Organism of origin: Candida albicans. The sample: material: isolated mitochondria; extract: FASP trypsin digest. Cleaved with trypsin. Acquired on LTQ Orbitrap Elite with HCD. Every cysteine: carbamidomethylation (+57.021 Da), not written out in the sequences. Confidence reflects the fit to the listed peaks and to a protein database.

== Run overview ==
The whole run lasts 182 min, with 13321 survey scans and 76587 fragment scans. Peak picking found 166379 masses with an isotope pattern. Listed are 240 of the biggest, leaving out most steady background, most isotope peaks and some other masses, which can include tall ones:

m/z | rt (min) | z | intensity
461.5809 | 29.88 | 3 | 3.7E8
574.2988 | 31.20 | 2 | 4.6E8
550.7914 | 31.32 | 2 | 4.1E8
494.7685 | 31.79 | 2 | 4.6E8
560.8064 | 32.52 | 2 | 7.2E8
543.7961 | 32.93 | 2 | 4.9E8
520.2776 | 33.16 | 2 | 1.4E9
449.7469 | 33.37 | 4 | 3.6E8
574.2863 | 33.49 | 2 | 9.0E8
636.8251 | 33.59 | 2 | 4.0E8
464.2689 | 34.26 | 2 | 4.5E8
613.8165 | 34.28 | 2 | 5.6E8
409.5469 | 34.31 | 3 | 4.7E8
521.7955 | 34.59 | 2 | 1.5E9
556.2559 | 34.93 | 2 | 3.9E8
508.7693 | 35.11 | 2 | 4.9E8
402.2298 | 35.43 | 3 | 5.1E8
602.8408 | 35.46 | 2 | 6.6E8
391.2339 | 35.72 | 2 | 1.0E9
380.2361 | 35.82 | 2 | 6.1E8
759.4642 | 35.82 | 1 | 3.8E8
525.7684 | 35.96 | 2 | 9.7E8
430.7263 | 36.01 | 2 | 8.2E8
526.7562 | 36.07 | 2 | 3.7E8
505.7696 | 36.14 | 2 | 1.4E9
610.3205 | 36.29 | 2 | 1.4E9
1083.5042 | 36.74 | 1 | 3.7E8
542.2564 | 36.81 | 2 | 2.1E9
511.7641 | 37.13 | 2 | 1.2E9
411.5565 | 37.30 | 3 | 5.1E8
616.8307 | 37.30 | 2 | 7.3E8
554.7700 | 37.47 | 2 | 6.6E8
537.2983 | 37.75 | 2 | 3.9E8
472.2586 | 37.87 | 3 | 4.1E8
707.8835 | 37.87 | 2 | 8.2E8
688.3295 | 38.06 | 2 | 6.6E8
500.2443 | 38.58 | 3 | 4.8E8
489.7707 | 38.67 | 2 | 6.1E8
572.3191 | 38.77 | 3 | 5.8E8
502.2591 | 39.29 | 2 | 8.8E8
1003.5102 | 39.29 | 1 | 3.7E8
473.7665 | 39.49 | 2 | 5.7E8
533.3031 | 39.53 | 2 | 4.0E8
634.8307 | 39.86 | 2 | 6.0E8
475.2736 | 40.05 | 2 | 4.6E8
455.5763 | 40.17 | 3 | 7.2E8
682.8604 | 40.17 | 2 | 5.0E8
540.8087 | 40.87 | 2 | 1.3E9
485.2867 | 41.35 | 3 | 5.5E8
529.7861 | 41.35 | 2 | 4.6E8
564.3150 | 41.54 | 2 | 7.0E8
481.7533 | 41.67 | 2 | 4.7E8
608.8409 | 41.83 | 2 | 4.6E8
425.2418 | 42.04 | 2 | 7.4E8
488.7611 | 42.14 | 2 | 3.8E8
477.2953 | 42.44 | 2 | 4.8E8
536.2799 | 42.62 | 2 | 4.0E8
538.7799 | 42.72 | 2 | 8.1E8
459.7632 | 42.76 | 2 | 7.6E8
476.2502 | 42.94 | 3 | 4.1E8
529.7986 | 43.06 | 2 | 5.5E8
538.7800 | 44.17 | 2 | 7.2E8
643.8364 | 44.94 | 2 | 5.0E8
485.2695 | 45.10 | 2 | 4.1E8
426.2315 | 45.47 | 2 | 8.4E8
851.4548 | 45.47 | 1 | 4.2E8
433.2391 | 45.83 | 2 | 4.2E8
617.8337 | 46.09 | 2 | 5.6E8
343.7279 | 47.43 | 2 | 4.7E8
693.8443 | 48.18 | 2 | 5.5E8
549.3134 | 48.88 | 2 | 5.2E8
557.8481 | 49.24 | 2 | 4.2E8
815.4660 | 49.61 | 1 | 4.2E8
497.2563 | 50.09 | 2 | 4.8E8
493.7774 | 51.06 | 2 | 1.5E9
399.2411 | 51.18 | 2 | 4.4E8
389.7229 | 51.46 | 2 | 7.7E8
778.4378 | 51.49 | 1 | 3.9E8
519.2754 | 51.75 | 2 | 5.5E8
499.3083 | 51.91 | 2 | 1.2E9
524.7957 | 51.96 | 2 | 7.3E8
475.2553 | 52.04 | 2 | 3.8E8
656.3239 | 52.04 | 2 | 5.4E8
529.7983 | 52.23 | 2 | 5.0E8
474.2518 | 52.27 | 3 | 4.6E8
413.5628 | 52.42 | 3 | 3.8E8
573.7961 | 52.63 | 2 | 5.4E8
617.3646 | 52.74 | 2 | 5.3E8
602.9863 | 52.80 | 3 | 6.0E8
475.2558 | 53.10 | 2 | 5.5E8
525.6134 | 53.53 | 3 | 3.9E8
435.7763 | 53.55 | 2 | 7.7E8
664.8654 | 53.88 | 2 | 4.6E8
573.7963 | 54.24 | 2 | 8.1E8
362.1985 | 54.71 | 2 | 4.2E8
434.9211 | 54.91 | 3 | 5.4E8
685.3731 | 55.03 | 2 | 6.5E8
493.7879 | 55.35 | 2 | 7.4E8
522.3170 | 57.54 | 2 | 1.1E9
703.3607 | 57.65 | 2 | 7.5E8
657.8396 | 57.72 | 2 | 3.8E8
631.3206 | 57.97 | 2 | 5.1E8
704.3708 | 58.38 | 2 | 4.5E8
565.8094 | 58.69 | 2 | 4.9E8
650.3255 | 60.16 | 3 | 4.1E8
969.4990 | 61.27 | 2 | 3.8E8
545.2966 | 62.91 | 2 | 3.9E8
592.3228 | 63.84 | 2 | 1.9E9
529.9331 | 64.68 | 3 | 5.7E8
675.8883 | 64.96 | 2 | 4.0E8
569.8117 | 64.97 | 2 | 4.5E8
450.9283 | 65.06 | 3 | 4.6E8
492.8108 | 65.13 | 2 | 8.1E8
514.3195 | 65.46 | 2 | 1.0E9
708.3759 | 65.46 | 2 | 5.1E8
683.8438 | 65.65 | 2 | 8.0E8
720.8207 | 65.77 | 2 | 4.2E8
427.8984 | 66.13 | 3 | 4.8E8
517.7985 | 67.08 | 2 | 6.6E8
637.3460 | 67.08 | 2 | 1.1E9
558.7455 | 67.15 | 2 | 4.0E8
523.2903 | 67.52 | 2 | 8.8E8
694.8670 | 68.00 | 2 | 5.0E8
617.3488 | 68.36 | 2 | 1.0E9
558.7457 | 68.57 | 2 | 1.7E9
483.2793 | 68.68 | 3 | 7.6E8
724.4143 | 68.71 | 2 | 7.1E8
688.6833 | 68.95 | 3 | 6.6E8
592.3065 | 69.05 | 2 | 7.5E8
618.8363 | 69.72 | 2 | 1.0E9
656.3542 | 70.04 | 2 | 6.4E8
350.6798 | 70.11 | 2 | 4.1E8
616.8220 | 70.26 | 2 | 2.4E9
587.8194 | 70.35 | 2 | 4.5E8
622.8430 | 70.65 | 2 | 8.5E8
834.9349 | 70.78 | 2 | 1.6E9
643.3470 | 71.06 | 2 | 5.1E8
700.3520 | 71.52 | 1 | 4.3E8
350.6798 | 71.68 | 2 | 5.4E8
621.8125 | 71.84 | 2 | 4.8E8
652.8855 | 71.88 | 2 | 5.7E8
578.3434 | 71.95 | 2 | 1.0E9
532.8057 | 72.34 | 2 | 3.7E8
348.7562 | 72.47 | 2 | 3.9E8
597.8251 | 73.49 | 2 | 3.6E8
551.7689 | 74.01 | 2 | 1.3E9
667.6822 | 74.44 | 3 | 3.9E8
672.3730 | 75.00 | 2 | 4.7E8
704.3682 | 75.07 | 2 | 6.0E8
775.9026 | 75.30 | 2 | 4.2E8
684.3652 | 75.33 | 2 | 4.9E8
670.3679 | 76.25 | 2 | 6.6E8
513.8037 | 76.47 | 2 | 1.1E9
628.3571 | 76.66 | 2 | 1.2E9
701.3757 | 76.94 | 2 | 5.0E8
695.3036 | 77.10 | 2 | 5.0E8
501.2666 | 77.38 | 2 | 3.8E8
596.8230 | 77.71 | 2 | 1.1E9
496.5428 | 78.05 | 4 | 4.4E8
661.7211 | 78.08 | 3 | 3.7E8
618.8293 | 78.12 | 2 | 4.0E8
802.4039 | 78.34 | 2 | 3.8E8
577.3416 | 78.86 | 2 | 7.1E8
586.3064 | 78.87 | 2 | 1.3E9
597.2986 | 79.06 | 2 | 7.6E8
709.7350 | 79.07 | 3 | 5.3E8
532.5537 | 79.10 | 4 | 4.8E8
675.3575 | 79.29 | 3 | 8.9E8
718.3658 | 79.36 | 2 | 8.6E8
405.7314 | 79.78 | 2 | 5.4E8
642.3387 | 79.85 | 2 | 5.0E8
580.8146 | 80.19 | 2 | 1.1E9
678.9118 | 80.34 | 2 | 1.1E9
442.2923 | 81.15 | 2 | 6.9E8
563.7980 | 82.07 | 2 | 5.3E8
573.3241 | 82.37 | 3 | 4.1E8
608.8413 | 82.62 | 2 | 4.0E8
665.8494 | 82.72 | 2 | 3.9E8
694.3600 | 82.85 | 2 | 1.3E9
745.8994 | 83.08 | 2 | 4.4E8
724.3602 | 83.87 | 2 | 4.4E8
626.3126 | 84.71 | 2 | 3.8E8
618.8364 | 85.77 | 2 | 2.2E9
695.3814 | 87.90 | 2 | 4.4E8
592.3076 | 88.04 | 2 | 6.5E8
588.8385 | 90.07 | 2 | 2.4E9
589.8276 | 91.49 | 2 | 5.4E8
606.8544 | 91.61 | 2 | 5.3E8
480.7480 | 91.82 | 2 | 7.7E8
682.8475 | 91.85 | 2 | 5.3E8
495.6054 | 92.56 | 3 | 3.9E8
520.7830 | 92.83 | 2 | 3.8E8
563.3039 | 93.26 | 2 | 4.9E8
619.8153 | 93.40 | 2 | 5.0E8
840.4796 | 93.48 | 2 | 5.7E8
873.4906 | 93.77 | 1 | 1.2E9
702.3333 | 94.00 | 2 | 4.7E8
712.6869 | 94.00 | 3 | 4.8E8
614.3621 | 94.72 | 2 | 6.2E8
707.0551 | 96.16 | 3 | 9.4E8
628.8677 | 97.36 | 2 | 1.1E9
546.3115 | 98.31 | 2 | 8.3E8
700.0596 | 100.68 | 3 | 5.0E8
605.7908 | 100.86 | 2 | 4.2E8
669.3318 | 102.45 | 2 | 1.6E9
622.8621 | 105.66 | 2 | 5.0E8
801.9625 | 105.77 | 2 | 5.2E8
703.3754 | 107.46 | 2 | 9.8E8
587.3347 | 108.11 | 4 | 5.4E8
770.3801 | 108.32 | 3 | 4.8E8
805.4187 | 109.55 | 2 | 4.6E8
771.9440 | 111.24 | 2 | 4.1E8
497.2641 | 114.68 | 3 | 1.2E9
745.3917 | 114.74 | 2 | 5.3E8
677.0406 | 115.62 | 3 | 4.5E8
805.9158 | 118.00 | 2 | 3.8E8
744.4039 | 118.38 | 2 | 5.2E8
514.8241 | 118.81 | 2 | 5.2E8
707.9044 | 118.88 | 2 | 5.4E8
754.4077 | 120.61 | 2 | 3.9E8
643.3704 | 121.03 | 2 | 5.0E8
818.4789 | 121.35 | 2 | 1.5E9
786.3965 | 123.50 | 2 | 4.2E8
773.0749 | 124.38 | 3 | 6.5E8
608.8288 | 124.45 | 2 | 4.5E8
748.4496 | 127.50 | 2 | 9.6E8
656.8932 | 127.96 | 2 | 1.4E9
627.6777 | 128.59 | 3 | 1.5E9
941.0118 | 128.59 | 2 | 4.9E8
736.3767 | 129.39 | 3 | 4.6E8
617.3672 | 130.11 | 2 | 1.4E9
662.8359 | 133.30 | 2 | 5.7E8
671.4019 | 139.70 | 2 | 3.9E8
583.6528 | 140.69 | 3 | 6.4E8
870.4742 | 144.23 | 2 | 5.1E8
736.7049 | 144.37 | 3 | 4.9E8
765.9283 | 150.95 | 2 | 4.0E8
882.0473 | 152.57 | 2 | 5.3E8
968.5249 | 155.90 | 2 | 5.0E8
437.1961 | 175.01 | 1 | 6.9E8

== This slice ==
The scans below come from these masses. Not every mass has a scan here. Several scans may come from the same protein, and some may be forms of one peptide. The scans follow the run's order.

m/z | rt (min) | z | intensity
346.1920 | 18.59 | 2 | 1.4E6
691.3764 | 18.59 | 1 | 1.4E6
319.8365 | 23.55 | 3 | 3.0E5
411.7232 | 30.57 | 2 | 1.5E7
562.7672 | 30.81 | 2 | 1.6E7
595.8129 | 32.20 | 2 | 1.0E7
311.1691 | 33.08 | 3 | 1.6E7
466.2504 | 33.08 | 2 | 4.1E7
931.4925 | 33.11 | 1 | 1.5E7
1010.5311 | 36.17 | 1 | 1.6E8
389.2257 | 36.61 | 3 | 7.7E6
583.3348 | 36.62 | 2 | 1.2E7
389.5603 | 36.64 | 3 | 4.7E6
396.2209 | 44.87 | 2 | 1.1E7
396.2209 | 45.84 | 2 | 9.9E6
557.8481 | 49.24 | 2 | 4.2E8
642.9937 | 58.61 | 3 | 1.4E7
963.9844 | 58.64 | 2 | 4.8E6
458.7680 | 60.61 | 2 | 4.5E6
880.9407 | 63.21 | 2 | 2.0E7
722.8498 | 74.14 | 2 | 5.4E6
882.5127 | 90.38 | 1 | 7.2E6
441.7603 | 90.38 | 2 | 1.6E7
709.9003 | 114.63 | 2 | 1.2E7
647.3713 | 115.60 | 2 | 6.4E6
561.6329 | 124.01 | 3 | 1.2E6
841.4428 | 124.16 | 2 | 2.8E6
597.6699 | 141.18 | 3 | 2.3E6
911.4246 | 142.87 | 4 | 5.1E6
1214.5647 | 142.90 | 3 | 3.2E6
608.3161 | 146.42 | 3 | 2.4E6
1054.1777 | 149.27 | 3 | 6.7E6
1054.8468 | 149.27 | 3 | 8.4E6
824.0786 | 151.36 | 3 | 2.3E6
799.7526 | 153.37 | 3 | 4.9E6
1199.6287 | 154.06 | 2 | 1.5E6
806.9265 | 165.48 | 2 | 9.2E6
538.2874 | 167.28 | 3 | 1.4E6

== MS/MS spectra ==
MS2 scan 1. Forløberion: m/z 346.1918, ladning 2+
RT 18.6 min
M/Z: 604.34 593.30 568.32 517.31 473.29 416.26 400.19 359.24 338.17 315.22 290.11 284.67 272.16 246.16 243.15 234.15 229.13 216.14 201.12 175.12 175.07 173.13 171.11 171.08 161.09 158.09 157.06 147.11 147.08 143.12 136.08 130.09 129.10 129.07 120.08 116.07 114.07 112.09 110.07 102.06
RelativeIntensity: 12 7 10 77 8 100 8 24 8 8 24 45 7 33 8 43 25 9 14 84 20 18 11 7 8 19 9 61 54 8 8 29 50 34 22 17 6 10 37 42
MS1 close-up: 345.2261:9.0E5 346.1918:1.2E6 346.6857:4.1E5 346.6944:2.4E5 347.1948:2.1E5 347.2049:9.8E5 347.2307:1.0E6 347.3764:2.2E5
Fragment annotation: 416.26 y4; 175.12 y1; 517.31 y5; 147.08 a2; 246.16 y2; 229.13 y2-NH3; 359.24 y3; 175.07 b2; 158.09 y1-NH3; 604.34 y6; 171.11 int. GI; 112.09 R-NH3 immonium; 157.06 b2-H2O; 143.12 int. GI-CO; 272.16 int. TGI
Interpretation: SSTGIAR - almost certain
Source protein: enoyl-[acyl-carrier-protein] reductase (ETR1, A0A1D8PIW1)

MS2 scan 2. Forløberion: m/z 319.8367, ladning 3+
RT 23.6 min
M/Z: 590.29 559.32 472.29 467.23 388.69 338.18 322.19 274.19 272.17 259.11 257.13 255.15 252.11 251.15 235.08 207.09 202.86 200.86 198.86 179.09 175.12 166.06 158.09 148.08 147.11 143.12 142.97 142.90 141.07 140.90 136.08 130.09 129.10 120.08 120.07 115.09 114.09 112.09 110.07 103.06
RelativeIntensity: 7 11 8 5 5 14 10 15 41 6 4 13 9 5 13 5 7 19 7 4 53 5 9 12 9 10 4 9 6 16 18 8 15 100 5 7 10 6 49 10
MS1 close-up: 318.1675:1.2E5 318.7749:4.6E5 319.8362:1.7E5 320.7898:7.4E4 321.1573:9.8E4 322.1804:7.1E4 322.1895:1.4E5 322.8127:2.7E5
Fragment annotation: 120.08 F immonium; 175.12 y1; 110.07 H immonium; 272.17 y2; 255.15 y2-NH3; 559.32 y5; 158.09 y1-NH3; 252.11 int. NH; 472.29 y4; 112.09 R-NH3 immonium
Interpretation: FNHSTVPR - almost certain
Source protein: Palmitoyltransferase AKR1 (AKR1, Q5AL27)

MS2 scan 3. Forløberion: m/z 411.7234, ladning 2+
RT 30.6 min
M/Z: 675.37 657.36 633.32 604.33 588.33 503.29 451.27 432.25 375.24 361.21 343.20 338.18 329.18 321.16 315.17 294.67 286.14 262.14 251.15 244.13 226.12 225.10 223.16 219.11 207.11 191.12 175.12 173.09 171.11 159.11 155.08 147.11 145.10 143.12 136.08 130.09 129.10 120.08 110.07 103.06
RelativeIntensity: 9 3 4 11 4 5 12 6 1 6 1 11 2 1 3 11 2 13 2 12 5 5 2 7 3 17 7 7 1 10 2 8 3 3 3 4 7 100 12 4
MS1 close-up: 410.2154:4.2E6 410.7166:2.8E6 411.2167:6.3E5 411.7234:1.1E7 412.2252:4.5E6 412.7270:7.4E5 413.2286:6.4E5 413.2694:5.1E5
Fragment annotation: 120.08 F immonium; 191.12 a2; 262.14 y2; 244.13 y2-H2O; 604.33 y6; 675.37 y7; 147.11 y1; 219.11 b2; 173.09 int. AT; 129.10 y1-H2O; 432.25 y4; 361.21 y3; 503.29 y5; 130.09 y1-NH3; 145.10 int. AT-CO; 315.17 int. ATAA; 657.36 y7-H2O; 143.12 int. AV-CO; 329.18 y7-H2O 2+; 155.08 int. AT-H2O; 286.14 int. AVD; 343.20 y3-H2O; 171.11 int. AV
Interpretation: FATAAVDK - almost certain
Source protein: RNA-binding protein (CAALFM_C304590WA, A0A1D8PK11)

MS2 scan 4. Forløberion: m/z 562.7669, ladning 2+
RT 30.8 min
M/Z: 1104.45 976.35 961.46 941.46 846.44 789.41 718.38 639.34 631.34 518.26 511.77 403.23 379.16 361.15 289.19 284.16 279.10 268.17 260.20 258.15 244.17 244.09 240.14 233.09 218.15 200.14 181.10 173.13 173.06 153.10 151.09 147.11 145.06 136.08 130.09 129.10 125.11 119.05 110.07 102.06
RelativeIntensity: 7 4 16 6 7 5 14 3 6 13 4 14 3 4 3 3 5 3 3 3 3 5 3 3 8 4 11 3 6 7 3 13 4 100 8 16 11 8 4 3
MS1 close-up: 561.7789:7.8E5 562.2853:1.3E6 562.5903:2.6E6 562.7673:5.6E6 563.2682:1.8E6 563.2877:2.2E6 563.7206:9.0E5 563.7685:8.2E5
Fragment annotation: 136.08 Y immonium; 129.10 y1-H2O; 961.46 y11; 718.38 y8; 403.23 y5; 147.11 y1; 518.26 y6; 218.15 y2; 130.09 y1-NH3; 846.44 y10; 631.34 y7; 173.06 int. N(+0.98)G; 244.09 int. N(+0.98)GA; 789.41 y9; 279.10 b2; 145.06 int. N(+0.98)G-CO; 200.14 y2-H2O; 289.19 y3
Interpretation: YN(+0.98)GASIDGGAAK - almost certain
Source protein: RNA-binding protein (CAALFM_C304590WA, A0A1D8PK11)

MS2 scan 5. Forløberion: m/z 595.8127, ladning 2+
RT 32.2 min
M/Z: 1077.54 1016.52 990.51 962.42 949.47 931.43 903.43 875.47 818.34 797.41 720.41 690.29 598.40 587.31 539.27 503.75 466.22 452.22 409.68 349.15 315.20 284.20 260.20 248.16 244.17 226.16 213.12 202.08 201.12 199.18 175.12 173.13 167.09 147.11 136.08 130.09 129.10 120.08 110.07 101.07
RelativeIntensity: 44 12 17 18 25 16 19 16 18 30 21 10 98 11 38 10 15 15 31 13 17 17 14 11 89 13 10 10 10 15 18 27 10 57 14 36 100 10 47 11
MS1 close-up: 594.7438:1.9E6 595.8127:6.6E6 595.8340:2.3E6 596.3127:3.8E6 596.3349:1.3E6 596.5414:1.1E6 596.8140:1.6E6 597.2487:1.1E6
Fragment annotation: 129.10 y1-H2O; 147.11 y1; 110.07 H immonium; 1077.54 y9; 539.27 y9 2+; 130.09 y1-NH3; 136.08 Y immonium; 248.16 y2; 503.75 y8 2+
Interpretation: LAHESIYETK - highly likely
Source protein: cysteine--tRNA ligase (CAALFM_C113030CA, Q5AL46)

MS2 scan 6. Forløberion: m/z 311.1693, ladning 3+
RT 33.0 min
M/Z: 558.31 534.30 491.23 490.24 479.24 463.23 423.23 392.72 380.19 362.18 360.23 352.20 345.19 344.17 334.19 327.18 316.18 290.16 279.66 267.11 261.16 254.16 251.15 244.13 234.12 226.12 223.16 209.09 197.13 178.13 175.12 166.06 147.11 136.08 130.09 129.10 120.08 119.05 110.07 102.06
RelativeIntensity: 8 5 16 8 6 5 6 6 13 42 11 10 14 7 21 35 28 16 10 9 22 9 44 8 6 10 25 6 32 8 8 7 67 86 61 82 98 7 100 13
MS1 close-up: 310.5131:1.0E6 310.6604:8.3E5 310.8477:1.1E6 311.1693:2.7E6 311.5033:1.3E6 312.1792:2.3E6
Fragment annotation: 110.07 H immonium; 136.08 Y immonium; 129.10 y1-H2O; 147.11 y1; 130.09 y1-NH3; 251.15 int. LH; 362.18 b3-H2O; 223.16 int. LH-CO; 491.23 b4-H2O; 345.19 y5 2+; 380.19 b3; 102.06 a1; 352.20 a3; 267.11 int. HE; 392.72 y6-H2O 2+; 534.30 y4-H2O
Interpretation: ELHELYK - highly likely
Source protein: enoyl-[acyl-carrier-protein] reductase (ETR1, A0A1D8PIW1)

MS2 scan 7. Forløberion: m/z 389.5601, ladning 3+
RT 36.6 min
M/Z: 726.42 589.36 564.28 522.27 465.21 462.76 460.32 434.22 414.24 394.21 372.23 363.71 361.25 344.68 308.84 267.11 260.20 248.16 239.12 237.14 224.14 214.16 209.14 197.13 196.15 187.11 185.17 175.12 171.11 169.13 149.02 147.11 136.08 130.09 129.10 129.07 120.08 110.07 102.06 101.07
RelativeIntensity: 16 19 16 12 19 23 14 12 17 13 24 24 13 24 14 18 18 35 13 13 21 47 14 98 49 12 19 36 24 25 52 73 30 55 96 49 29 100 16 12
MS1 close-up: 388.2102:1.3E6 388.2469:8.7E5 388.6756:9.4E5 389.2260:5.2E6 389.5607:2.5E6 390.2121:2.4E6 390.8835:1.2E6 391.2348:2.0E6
Fragment annotation: 110.07 H immonium; 129.10 y1-H2O; 147.11 y1; 130.09 y1-NH3; 214.16 a2; 248.16 y2; 344.68 b6-H2O 2+; 363.71 y6 2+; 462.76 y8 2+; 224.14 b2-H2O; 589.36 y5; 465.21 int. PTHE; 267.11 int. HE; 414.24 y7 2+; 726.42 y6; 102.06 E immonium; 564.28 int. PTHEV; 308.84 y8 3+; 460.32 y4; 361.25 y3; 394.21 b7-H2O 2+; 239.12 int. TH; 101.07 a1
Interpretation: QIPTHEVLTK as its M+1 isotope - almost certain
Source protein: Proline--tRNA ligase, cytoplasmic (PRS, P78600)

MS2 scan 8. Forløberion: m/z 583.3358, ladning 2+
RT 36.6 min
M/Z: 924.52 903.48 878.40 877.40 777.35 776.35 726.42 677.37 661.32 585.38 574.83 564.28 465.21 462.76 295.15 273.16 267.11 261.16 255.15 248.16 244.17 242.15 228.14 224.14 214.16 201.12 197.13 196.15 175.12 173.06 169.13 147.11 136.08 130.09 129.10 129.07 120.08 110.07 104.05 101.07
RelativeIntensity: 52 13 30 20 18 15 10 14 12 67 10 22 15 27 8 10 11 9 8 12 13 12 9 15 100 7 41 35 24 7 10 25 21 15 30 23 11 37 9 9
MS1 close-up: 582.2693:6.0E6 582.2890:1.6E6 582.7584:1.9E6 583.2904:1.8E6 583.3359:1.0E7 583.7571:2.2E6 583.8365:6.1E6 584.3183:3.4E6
Fragment annotation: 214.16 a2; 924.52 y8; 110.07 H immonium; 129.10 y1-H2O; 462.76 y8 2+; 147.11 y1; 564.28 int. PTHEV; 465.21 int. PTHE; 224.14 b2-H2O; 130.09 y1-NH3; 677.37 int. PTHEVL; 248.16 y2; 242.15 b2; 574.83 parent-NH3 2+; 726.42 y6; 101.07 a1
Interpretation: QIPTHEVLTK - highly likely
Source protein: Proline--tRNA ligase, cytoplasmic (PRS, P78600)

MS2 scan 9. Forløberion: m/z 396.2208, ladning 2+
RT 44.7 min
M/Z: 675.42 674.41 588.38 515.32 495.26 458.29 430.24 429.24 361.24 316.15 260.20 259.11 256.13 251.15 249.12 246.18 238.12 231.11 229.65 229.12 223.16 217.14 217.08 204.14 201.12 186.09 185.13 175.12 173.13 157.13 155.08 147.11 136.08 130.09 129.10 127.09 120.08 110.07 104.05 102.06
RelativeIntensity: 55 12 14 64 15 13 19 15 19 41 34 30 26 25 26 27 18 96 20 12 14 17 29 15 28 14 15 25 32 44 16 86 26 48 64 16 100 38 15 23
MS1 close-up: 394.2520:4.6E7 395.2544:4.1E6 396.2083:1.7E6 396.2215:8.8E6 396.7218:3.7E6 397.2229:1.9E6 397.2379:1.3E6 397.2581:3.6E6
Fragment annotation: 120.08 F immonium; 147.11 y1; 129.10 y1-H2O; 515.32 y5; 130.09 y1-NH3; 260.20 y2; 259.11 b2-H2O; 249.12 a2; 256.13 int. GPT; 102.06 a1; 229.65 y4 2+; 361.24 y3; 238.12 int. GPT-H2O
Interpretation: EFGPTIK - almost certain
Source protein: enoyl-[acyl-carrier-protein] reductase (ETR1, A0A1D8PIW1)

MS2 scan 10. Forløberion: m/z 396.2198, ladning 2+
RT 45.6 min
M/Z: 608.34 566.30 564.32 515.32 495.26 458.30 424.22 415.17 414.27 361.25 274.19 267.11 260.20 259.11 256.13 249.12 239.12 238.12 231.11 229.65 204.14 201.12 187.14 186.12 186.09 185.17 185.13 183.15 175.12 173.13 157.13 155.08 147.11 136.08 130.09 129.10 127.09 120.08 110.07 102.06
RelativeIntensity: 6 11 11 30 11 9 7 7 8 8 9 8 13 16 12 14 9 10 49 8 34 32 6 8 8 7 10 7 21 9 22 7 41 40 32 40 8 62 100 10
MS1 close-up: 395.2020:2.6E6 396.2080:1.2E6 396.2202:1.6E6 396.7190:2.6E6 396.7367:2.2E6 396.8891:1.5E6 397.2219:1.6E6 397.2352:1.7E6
The same precursor as scan 9. Shared peaks include scan 9's y1, y2, y3, y4 2+ and y5.
Fragment annotation: 120.08 F immonium; 147.11 y1; 129.10 y1-H2O; 130.09 y1-NH3; 515.32 y5; 259.11 b2-H2O; 249.12 a2; 260.20 y2; 256.13 int. GPT; 102.06 a1; 238.12 int. GPT-H2O; 458.30 y4; 361.25 y3; 229.65 y4 2+
Interpretation: EFGPTIK - almost certain
Source protein: enoyl-[acyl-carrier-protein] reductase (ETR1, A0A1D8PIW1)

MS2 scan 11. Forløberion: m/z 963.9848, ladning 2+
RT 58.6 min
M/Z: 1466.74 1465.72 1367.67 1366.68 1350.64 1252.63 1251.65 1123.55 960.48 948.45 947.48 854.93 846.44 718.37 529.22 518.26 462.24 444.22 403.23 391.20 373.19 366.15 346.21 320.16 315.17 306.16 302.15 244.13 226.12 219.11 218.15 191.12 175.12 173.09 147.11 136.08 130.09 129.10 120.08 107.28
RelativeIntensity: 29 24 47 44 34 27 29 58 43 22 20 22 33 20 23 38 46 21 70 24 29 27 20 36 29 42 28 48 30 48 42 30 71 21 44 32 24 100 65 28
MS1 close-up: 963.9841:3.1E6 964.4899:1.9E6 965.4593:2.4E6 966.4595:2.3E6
Relative to scan 3, the neutral mass is about 1104.52 Da heavier. Recurring here: scan 3's b2 and y1. Moved by the same mass: that scan's y2 to 1366.68 (y14 here).
Fragment annotation: 129.10 y1-H2O; 403.23 y5; 120.08 F immonium; 1123.55 y12; 219.11 b2; 244.13 int. DK; 1367.67 y14 isotope; 462.24 b5; 1366.68 y14; 147.11 y1; 960.48 y11; 218.15 y2; 518.26 y6; 320.16 b3; 846.44 y10; 136.08 Y immonium; 191.12 a2; 315.17 int. ATAA; 373.19 b4-H2O; 1251.65 y13; 302.15 b3-H2O; 130.09 y1-NH3; 391.20 b4; 854.93 y18 2+; 444.22 b5-H2O; 173.09 int. AT; 346.21 y4; 718.37 y8
Interpretation: FATAAVDKYNGASIDGGAAK - almost certain
Source protein: RNA-binding protein (CAALFM_C304590WA, A0A1D8PK11)

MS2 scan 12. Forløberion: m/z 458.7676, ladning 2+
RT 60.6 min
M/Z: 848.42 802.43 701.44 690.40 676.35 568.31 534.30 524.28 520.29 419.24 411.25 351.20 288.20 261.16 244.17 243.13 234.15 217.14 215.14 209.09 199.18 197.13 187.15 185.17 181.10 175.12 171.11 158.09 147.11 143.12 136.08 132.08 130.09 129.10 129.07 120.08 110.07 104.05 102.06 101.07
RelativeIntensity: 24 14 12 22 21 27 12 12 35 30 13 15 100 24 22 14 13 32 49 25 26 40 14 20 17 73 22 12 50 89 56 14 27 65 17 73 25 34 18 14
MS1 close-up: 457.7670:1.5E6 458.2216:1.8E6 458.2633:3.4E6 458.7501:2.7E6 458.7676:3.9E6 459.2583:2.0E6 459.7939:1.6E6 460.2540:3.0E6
Fragment annotation: 129.10 y1-H2O; 147.11 y1; 104.05 M immonium; 130.09 y1-NH3; 261.16 y2; 101.07 Q immonium
Interpretation: MGLLIQNK - about even; or QIRFHSK as its M+1 isotope - less likely
The evidence is split between these peptides.
Source protein: Proline--tRNA ligase, cytoplasmic (PRS, P78600), if the peptide is right

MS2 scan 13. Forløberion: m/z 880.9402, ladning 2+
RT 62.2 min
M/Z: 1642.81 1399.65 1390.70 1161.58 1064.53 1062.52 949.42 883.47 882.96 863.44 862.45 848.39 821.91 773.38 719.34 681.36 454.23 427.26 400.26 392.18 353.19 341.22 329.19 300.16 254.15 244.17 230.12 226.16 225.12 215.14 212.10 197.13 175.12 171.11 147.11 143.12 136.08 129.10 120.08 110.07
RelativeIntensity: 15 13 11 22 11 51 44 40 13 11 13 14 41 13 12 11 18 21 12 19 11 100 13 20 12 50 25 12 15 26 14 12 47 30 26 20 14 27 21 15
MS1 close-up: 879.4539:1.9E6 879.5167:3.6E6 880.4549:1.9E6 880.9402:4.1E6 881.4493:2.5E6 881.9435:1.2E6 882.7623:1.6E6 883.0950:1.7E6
Fragment annotation: 341.22 int. QVI; 1062.52 y9; 949.42 y8; 129.10 y1-H2O; 147.11 y1; 215.14 a2; 230.12 int. GAT; 1161.58 y10; 300.16 b3; 454.23 b5-H2O; 225.12 b2-H2O; 212.10 int. GAT-H2O; 848.39 y7; 329.19 int. TQV; 719.34 y6; 353.19 b4-H2O; 1390.70 y12; 681.36 b7-H2O
Interpretation: ELGATQVITEEQNNSK - almost certain
Source protein: enoyl-[acyl-carrier-protein] reductase (ETR1, A0A1D8PIW1)

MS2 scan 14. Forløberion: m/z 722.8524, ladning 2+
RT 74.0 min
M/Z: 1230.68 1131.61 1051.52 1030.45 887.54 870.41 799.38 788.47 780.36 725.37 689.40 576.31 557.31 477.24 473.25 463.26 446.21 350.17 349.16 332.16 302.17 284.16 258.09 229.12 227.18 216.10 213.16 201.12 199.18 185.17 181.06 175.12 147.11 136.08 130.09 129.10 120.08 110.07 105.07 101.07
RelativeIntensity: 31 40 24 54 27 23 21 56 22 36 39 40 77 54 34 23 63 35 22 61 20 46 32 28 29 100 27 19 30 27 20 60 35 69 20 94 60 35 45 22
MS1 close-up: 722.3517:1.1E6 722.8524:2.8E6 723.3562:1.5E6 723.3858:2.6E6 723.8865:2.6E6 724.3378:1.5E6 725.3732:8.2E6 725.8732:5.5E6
Fragment annotation: 136.08 Y immonium; 175.12 y1; 1030.45 y8; 284.16 b3-H2O; 473.25 y4; 870.41 y7; 799.38 y6; 302.17 b3
Interpretation: STLICAYYPSNR - almost certain
Source protein: Proline--tRNA ligase, cytoplasmic (PRS, P78600)
Probably co-isolated: SQVDEVVLVGGSTR [z=2] - 216.10 b2; 477.24 y5; 576.31 y6; 689.40 y7; 788.47 y8; 887.54 y9; 1131.61 y11; 1230.68 y12

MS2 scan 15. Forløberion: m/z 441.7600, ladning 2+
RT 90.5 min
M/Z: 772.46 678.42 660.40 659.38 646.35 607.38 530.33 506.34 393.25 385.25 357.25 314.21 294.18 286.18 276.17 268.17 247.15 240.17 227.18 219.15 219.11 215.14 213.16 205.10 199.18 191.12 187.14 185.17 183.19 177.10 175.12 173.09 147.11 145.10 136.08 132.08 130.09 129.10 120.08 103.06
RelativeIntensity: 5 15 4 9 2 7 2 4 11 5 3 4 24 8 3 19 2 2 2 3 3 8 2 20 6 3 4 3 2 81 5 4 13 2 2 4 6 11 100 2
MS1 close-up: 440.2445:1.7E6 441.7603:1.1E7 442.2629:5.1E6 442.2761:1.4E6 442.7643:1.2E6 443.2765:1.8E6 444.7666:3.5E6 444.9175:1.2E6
Fragment annotation: 120.08 F immonium; 177.10 a2; 294.18 y2; 205.10 b2; 268.17 int. ATI-H2O; 678.42 y6; 147.11 y1; 393.25 y3; 129.10 y1-H2O; 286.18 int. ATI; 215.14 int. TI; 607.38 y5; 130.09 y1-NH3; 385.25 int. ATIV; 187.14 int. TI-CO; 506.34 y4; 314.21 int. TIV; 173.09 int. AT; 276.17 y2-H2O; 185.17 int. IV-CO; 219.15 int. VF-CO; 191.12 int. FA-CO; 219.11 int. FA; 213.16 int. IV; 145.10 int. AT-CO; 247.15 int. VF
Interpretation: GFATIVFK - almost certain
Source protein: RNA-binding protein (CAALFM_C304590WA, A0A1D8PK11)

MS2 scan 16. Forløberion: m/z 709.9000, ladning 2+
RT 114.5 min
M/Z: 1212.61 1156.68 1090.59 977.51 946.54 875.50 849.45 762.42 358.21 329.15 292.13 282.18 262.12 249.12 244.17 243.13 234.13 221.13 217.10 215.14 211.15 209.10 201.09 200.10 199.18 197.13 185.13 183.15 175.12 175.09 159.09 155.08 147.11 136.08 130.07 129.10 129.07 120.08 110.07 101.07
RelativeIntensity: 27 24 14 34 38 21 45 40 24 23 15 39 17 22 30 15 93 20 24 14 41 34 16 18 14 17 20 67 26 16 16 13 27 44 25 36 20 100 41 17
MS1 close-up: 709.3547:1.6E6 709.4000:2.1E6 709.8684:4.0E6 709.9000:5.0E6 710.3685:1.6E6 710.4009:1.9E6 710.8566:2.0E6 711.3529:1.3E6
Fragment annotation: 120.08 F immonium; 234.13 a2; 136.08 Y immonium; 762.42 y6; 282.18 int. PLA; 946.54 y8; 129.10 y1-H2O; 244.17 y2; 147.11 y1; 1156.68 y10; 358.21 y3; 875.50 y7; 262.12 b2; 101.07 Q immonium
Interpretation: NFPLALYQINPK as its M+1 isotope - almost certain
Source protein: Proline--tRNA ligase, cytoplasmic (PRS, P78600)

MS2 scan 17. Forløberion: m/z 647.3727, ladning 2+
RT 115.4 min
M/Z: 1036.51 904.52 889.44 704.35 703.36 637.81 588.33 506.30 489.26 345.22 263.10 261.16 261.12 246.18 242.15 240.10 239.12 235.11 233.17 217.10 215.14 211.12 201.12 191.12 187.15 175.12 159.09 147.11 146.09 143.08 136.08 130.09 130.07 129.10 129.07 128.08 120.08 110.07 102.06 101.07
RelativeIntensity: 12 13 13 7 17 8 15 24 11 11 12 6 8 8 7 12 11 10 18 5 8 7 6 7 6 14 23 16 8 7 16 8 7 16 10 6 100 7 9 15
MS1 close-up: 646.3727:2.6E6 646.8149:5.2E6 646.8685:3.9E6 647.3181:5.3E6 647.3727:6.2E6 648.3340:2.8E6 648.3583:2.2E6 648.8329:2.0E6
Fragment annotation: 120.08 F immonium; 506.30 y4; 233.17 a2; 147.11 y1; 129.10 y1-H2O; 136.08 Y immonium; 101.07 Q immonium; 904.52 y8; 246.18 y2; 130.09 y1-NH3; 261.16 b2
Interpretation: IFQDLGIPYVK as its M+1 isotope - almost certain
Source protein: Proline--tRNA ligase, cytoplasmic (PRS, P78600)

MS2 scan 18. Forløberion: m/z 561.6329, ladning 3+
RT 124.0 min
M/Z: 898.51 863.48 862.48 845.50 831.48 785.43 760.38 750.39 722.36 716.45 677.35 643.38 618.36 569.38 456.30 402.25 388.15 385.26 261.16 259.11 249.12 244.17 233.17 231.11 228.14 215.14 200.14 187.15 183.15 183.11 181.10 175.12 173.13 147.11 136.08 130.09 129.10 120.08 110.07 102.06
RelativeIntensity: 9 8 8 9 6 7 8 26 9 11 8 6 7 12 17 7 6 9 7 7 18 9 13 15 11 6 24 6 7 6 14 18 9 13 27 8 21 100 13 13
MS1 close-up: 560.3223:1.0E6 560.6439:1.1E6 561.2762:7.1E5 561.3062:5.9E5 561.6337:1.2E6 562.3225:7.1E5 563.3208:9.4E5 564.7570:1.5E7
Fragment annotation: 120.08 F immonium; 750.39 y6; 175.12 y1; 722.36 b6; 863.48 y7; 402.25 y3
Interpretation: SKFPDFPISNFINR as its M+1 isotope - highly likely
Source protein: Proline--tRNA ligase, cytoplasmic (PRS, P78600)

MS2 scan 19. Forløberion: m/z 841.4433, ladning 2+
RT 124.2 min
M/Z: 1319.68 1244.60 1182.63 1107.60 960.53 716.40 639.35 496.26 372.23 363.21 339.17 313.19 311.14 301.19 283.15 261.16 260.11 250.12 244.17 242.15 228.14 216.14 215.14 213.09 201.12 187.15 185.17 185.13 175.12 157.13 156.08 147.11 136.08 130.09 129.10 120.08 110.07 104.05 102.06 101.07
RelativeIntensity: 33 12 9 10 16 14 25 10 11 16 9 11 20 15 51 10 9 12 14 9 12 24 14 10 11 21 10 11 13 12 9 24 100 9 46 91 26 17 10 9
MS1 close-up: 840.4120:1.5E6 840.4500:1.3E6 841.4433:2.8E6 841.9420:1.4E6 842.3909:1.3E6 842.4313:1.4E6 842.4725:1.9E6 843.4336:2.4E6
Fragment annotation: 120.08 F immonium; 1319.68 y11; 216.14 b2; 960.53 y8; 363.21 b3; 175.12 y1; 1107.60 y9
Interpretation: SKFPDFPISNFINR - highly likely
Source protein: Proline--tRNA ligase, cytoplasmic (PRS, P78600)

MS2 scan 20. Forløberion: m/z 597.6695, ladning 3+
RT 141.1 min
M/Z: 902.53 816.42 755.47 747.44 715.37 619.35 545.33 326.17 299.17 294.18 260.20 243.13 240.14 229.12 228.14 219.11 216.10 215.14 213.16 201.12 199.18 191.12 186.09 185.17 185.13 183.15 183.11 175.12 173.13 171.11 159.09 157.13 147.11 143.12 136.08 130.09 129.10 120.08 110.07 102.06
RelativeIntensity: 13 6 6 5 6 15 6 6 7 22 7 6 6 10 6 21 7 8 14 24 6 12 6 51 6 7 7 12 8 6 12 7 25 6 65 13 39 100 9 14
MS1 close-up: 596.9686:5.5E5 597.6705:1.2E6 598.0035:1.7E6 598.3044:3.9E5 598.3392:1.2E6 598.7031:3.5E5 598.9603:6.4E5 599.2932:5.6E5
Fragment annotation: 120.08 F immonium; 185.17 a2; 129.10 y1-H2O; 147.11 y1; 201.12 int. LD-CO; 294.18 y2; 219.11 int. FA; 619.35 y5; 213.16 b2; 102.06 E immonium; 130.09 y1-NH3; 159.09 W immonium; 191.12 int. FA-CO; 229.12 int. LD; 299.17 int. ALN; 157.13 int. AL-CO; 326.17 int. PLD; 185.13 int. AL; 228.14 int. LN; 186.09 int. NA; 747.44 y6
Interpretation: LVFALNAWEKPLDFK - highly likely
Source protein: cysteine--tRNA ligase (CAALFM_C113030CA, Q5AL46)

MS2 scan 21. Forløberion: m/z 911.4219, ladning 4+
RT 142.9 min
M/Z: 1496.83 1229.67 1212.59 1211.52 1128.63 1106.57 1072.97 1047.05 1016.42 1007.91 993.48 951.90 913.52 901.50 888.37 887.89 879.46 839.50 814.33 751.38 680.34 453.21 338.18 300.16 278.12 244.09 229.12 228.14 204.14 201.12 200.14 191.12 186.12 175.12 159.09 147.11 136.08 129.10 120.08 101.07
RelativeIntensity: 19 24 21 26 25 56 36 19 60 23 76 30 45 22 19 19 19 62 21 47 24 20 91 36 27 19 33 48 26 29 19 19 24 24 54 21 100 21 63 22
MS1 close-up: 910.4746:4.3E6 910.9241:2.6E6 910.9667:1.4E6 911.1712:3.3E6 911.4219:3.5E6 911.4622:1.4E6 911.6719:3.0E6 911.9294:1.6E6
Fragment annotation: 136.08 Y immonium; 338.18 y2; 993.48 y8; 120.08 F immonium; 1016.42 b17 2+; 1106.57 y9; 228.14 int. NI; 751.38 y6; 1072.97 b18 2+; 229.12 int. ID; 951.90 b16 2+; 201.12 int. ID-CO; 278.12 int. YN; 1211.52 b20 2+; 186.12 a2; 175.12 y1; 680.34 y5; 1007.91 b17-NH3 2+; 101.07 Q immonium; 453.21 y3; 200.14 int. NI-CO; 244.09 int. QD
Interpretation: NVNDNNHHNNPQDNFQEIYNILNQANIDYR as its M+2 isotope - more likely than not; or NVNDNNHHNNPQDNFQEIYN(+0.98)ILNQANIDYR as its M+1 isotope - less likely
Either deamidation, or the instrument picked a heavier isotope.
Source protein: Proline--tRNA ligase, cytoplasmic (PRS, P78600)

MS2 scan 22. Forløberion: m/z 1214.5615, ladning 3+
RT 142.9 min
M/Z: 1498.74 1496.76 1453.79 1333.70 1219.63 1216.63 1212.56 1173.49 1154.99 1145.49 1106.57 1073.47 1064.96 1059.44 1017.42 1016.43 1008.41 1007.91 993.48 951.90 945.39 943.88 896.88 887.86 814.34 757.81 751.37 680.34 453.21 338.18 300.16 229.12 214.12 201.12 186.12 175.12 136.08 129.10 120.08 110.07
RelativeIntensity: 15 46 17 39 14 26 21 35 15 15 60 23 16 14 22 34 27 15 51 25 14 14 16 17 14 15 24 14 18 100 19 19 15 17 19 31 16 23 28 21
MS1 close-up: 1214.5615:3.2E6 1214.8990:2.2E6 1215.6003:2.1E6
Fragment annotation: 338.18 y2; 1106.57 y9; 993.48 y8; 1496.76 y12; 1333.70 y11; 1173.49 b10; 1016.43 b17 2+; 175.12 y1; 120.08 F immonium; 1008.41 b17-NH3 2+ isotope; 951.90 b16 2+; 751.37 y6; 110.07 H immonium; 186.12 a2; 229.12 int. ID; 453.21 y3; 887.86 b15 2+; 201.12 int. ID-CO; 136.08 Y immonium; 1007.91 b17-NH3 2+; 214.12 b2; 1145.49 b19-H2O 2+; 1219.63 y10; 814.34 b14 2+; 945.39 b8; 1059.44 b9; 680.34 y5
Interpretation: NVNDNNHHNNPQDNFQEIYNILNQANIDYR as its M+1 isotope - highly likely
Source protein: Proline--tRNA ligase, cytoplasmic (PRS, P78600)

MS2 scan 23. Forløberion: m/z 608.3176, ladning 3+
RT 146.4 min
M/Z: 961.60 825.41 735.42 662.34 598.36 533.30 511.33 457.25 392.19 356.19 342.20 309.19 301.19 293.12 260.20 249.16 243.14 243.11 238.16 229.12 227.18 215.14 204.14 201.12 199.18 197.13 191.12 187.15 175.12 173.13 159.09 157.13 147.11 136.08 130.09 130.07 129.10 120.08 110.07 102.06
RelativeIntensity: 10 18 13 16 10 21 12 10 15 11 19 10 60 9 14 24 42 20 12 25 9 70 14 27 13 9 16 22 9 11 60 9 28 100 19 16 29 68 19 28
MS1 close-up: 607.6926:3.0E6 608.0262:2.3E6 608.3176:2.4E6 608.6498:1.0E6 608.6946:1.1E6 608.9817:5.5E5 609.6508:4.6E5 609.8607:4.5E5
Fragment annotation: 136.08 Y immonium; 215.14 b2; 301.19 a3; 159.09 W immonium; 243.14 int. IE; 129.10 y1-H2O; 147.11 y1; 102.06 E immonium; 187.15 a2; 533.30 y5; 243.11 int. NQ; 130.09 y1-NH3; 825.41 y7; 662.34 y6; 260.20 y2; 199.18 int. II-CO; 356.19 int. LNQ; 457.25 b4; 293.12 int. YE; 197.13 b2-H2O; 227.18 int. II
Interpretation: TLNQIIEWYESGELK - almost certain
Source protein: enoyl-[acyl-carrier-protein] reductase (ETR1, A0A1D8PIW1)

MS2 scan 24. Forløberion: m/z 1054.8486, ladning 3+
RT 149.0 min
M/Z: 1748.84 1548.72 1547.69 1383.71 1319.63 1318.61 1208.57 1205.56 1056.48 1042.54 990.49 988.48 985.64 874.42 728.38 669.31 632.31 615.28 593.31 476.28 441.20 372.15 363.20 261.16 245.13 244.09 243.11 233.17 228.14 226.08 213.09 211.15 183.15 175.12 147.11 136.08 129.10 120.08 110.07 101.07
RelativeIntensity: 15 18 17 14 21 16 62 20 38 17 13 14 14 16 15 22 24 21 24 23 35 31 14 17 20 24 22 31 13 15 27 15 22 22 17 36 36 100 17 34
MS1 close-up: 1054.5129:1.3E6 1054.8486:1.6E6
Fragment annotation: 120.08 F immonium; 1208.57 y21 2+; 441.20 int. PDID; 101.07 Q immonium; 233.17 a2; 372.15 int. QNE; 213.09 int. PD; 244.09 int. NE; 632.31 b5; 476.28 y4; 243.11 int. QN; 669.31 int. PDIDLD; 183.15 int. IP-CO; 175.12 y1; 615.28 b5-NH3; 1205.56 y10; 1547.69 y13; 261.16 b2; 110.07 H immonium; 874.42 y15 2+; 728.38 y6; 226.08 int. NE-H2O; 211.15 int. IP; 988.48 y17 2+; 363.20 y3; 228.14 int. IN
Interpretation: FIQNEIPDIDLDSINDLSEFNHDISTR as its M+2 isotope - highly likely
Source protein: Proline--tRNA ligase, cytoplasmic (PRS, P78600)

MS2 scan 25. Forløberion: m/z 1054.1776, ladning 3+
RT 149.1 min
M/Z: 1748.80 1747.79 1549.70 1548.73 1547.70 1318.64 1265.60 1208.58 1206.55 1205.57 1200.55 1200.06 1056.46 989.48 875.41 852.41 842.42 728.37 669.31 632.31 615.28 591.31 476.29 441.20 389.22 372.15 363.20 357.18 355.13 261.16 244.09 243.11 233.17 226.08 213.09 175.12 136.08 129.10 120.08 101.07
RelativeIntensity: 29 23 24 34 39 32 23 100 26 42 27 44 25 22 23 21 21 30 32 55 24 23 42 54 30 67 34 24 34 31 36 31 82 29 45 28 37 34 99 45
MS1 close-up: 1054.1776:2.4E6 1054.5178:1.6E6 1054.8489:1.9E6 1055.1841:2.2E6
Fragment annotation: 1208.58 y21 2+; 120.08 F immonium; 233.17 a2; 372.15 int. QNE; 632.31 b5; 441.20 int. PDID; 213.09 int. PD; 101.07 Q immonium; 1200.06 y21-NH3 2+; 476.29 y4; 1205.57 y10; 1547.70 y13; 244.09 int. NE; 363.20 y3; 1318.64 y11; 669.31 int. PDIDLD; 243.11 int. QN; 261.16 b2; 728.37 y6; 389.22 b3; 226.08 int. NE-H2O; 175.12 y1; 615.28 b5-NH3; 357.18 int. NEI; 591.31 y5; 989.48 y8; 842.42 y7
Interpretation: FIQNEIPDIDLDSINDLSEFNHDISTR - almost certain
Source protein: Proline--tRNA ligase, cytoplasmic (PRS, P78600)

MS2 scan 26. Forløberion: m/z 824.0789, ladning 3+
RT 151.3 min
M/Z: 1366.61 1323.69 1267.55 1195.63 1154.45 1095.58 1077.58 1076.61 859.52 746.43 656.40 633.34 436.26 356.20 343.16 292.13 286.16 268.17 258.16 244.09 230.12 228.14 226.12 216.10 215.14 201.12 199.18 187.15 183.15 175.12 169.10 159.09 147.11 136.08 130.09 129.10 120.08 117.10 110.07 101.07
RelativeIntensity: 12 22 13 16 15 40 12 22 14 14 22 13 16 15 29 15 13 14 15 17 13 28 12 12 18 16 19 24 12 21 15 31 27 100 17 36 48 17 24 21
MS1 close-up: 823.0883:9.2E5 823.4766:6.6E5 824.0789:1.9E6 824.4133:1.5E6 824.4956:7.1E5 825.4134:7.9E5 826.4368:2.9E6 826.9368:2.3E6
Fragment annotation: 136.08 Y immonium; 120.08 F immonium; 129.10 y1-H2O; 147.11 y1; 187.15 a2; 110.07 H immonium; 101.07 Q immonium; 215.14 b2; 130.09 y1-NH3; 356.20 int. INQ; 746.43 y6; 633.34 y5
Interpretation: TIIDHDFNNSYYQIINQLMK - highly likely
Source protein: PCI domain-containing protein (CAALFM_C100820WA, Q5ABE6)

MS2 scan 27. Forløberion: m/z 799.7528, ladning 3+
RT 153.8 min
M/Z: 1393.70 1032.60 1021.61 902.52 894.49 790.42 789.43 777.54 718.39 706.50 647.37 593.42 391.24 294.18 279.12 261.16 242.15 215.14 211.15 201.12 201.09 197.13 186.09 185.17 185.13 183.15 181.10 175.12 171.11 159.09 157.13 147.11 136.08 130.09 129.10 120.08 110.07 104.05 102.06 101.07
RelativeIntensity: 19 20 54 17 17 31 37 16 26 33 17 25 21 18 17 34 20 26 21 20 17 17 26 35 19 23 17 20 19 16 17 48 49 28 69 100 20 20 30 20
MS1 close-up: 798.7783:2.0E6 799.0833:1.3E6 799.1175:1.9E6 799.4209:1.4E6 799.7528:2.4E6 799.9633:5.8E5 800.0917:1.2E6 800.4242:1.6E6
Fragment annotation: 129.10 y1-H2O; 136.08 Y immonium; 147.11 y1; 185.17 a2; 102.06 E immonium; 130.09 y1-NH3; 391.24 y3-H2O; 1393.70 y12
Interpretation: LVGDEYLLVPTAEEEITNYVK as its M+2 isotope - less likely; or MPIFDFDLANSLTANGGIKPFK as its M+1 isotope - less likely
The evidence is split between these peptides.
Source protein: Proline--tRNA ligase, cytoplasmic (PRS, P78600), if the peptide is right

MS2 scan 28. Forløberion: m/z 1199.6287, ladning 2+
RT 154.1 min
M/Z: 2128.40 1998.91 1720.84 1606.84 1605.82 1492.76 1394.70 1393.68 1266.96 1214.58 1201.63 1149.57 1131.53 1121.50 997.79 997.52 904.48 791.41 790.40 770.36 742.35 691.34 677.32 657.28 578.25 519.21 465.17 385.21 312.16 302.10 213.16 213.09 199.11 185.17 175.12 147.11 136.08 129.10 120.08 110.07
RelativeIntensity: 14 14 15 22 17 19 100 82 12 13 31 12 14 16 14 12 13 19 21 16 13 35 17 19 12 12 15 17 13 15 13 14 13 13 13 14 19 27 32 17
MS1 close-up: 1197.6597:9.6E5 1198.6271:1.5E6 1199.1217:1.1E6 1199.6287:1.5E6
Fragment annotation: 1393.68 y12; 129.10 y1-H2O; 790.40 b7; 136.08 Y immonium; 657.28 int. PTAEEE; 1492.76 y13; 1605.82 y14; 385.21 b4; 677.32 b6; 465.17 int. GDEY; 302.10 int. GDE; 147.11 y1; 213.16 b2; 185.17 a2; 997.52 y17-NH3 2+
Interpretation: LVGDEYLLVPTAEEEITNYVK as its M+3 isotope - highly likely
Source protein: Proline--tRNA ligase, cytoplasmic (PRS, P78600)

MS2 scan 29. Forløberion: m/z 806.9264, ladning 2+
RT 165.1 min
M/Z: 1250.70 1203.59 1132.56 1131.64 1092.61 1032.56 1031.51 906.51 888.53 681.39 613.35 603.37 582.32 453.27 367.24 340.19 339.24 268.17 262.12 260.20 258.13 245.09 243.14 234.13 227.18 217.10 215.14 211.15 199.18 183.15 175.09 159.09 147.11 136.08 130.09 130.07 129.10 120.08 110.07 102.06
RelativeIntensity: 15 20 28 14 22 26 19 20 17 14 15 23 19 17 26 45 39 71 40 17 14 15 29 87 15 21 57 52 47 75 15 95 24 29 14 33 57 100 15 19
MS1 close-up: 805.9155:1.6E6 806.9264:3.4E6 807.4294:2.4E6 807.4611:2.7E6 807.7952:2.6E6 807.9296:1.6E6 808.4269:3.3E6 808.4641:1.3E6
Fragment annotation: 120.08 F immonium; 159.09 W immonium; 234.13 a2; 129.10 y1-H2O; 262.12 b2; 147.11 y1; 603.37 y5; 1092.61 y9; 102.06 E immonium; 888.53 y7; 260.20 y2; 245.09 b2-NH3; 130.09 y1-NH3
Interpretation: NFTSAGFWVTELLK - almost certain
Source protein: enoyl-[acyl-carrier-protein] reductase (ETR1, A0A1D8PIW1)

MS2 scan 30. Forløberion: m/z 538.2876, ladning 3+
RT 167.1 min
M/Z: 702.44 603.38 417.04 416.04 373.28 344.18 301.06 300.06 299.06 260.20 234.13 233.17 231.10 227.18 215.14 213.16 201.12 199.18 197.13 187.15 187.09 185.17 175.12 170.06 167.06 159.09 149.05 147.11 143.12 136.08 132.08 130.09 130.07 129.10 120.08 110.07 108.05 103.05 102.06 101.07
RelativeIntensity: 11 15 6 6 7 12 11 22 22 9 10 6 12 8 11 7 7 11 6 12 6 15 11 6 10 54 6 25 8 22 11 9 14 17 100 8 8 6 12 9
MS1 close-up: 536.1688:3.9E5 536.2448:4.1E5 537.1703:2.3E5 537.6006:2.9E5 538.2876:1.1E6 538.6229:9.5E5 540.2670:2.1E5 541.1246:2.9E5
Same neutral mass as scan 29, at another charge, but 2 min later. Recurring here: that scan's y1, y2 and y5.
Fragment annotation: 120.08 F immonium; 159.09 W immonium; 147.11 y1; 129.10 y1-H2O; 603.38 y5; 102.06 E immonium; 187.15 y3 2+; 231.10 int. TE; 344.18 int. TEL; 702.44 y6; 199.18 int. LL-CO; 234.13 a2; 130.09 y1-NH3; 260.20 y2; 227.18 int. LL; 373.28 y3; 201.12 int. VT
Interpretation: NFTSAGFWVTELLK - highly likely
Source protein: enoyl-[acyl-carrier-protein] reductase (ETR1, A0A1D8PIW1)

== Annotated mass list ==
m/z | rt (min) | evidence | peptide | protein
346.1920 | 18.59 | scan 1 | SSTGIAR | ETR1
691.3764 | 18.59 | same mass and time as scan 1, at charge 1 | SSTGIAR | ETR1
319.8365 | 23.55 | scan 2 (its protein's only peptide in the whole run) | FNHSTVPR | AKR1 (rests on one peptide)
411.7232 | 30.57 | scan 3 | FATAAVDK | RNA-binding protein (A0A1D8PK11)
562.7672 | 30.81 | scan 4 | YN(+0.98)GASIDGGAAK | RNA-binding protein (A0A1D8PK11)
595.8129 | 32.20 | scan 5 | LAHESIYETK | cysteine--tRNA ligase (Q5AL46)
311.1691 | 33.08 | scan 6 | ELHELYK | ETR1
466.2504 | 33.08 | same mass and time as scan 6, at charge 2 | ELHELYK | ETR1
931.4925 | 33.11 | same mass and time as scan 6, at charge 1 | ELHELYK | ETR1
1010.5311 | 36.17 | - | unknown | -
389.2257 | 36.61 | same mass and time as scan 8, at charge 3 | QIPTHEVLTK | PRS
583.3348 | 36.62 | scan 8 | QIPTHEVLTK | PRS
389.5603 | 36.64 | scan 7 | QIPTHEVLTK as its M+1 isotope | PRS
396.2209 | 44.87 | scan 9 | EFGPTIK | ETR1
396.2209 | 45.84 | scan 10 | EFGPTIK | ETR1
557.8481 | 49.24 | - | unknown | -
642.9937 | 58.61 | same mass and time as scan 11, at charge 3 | FATAAVDKYNGASIDGGAAK | RNA-binding protein (A0A1D8PK11)
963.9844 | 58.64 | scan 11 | FATAAVDKYNGASIDGGAAK | RNA-binding protein (A0A1D8PK11)
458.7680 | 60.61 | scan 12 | MGLLIQNK (uncertain) | PRS, if the peptide is right
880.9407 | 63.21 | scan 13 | ELGATQVITEEQNNSK | ETR1
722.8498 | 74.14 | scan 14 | STLICAYYPSNR | PRS
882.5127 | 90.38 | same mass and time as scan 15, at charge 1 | GFATIVFK | RNA-binding protein (A0A1D8PK11)
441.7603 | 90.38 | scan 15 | GFATIVFK | RNA-binding protein (A0A1D8PK11)
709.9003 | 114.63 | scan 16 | NFPLALYQINPK as its M+1 isotope | PRS
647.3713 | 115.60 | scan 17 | IFQDLGIPYVK as its M+1 isotope | PRS
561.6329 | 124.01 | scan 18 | SKFPDFPISNFINR as its M+1 isotope | PRS
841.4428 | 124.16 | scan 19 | SKFPDFPISNFINR | PRS
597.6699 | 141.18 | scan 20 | LVFALNAWEKPLDFK | cysteine--tRNA ligase (Q5AL46)
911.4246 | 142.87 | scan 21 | NVNDNNHHNNPQDNFQEIYNILNQANIDYR as its M+2 isotope (uncertain) | PRS
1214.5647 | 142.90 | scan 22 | NVNDNNHHNNPQDNFQEIYNILNQANIDYR as its M+1 isotope | PRS
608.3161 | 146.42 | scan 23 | TLNQIIEWYESGELK | ETR1
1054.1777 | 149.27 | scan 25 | FIQNEIPDIDLDSINDLSEFNHDISTR | PRS
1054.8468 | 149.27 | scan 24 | FIQNEIPDIDLDSINDLSEFNHDISTR as its M+2 isotope | PRS
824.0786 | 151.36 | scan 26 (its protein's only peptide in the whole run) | TIIDHDFNNSYYQIINQLMK | PCI domain-containing protein (Q5ABE6) (rests on one peptide)
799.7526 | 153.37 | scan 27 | LVGDEYLLVPTAEEEITNYVK as its M+2 isotope (only a guess) | PRS, if the peptide is right
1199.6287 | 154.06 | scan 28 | LVGDEYLLVPTAEEEITNYVK as its M+3 isotope | PRS
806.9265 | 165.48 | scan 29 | NFTSAGFWVTELLK | ETR1
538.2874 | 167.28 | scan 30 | NFTSAGFWVTELLK | ETR1

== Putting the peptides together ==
- Scans 1, 6, 9, 10, 13, 23, 29 and 30: 6 peptides of enoyl-[acyl-carrier-protein] reductase (ETR1, A0A1D8PIW1). These scans cover residues 214-236, 257-263, 293-306, 315-329 and 343-349 of its 364 residues.
- Scans 3, 4, 11 and 15: 4 peptides of RNA-binding protein (CAALFM_C304590WA, A0A1D8PK11). These scans cover residues 116-123 and 127-146 of its 227 residues.
- Scans 5 and 20: 2 peptides of cysteine--tRNA ligase (CAALFM_C113030CA, Q5AL46). These scans cover residues 200-209 and 457-471 of its 781 residues.
- Scans 7, 8, 14, 16, 17, 18, 19, 21, 22, 24, 25 and 28: 8 peptides of Proline--tRNA ligase, cytoplasmic (PRS, P78600). These scans cover residues 29-38, 104-124, 133-144, 190-200, 266-277, 283-309, 322-335 and 453-482 of its 575 residues. Scans 12 and 27 may belong here too.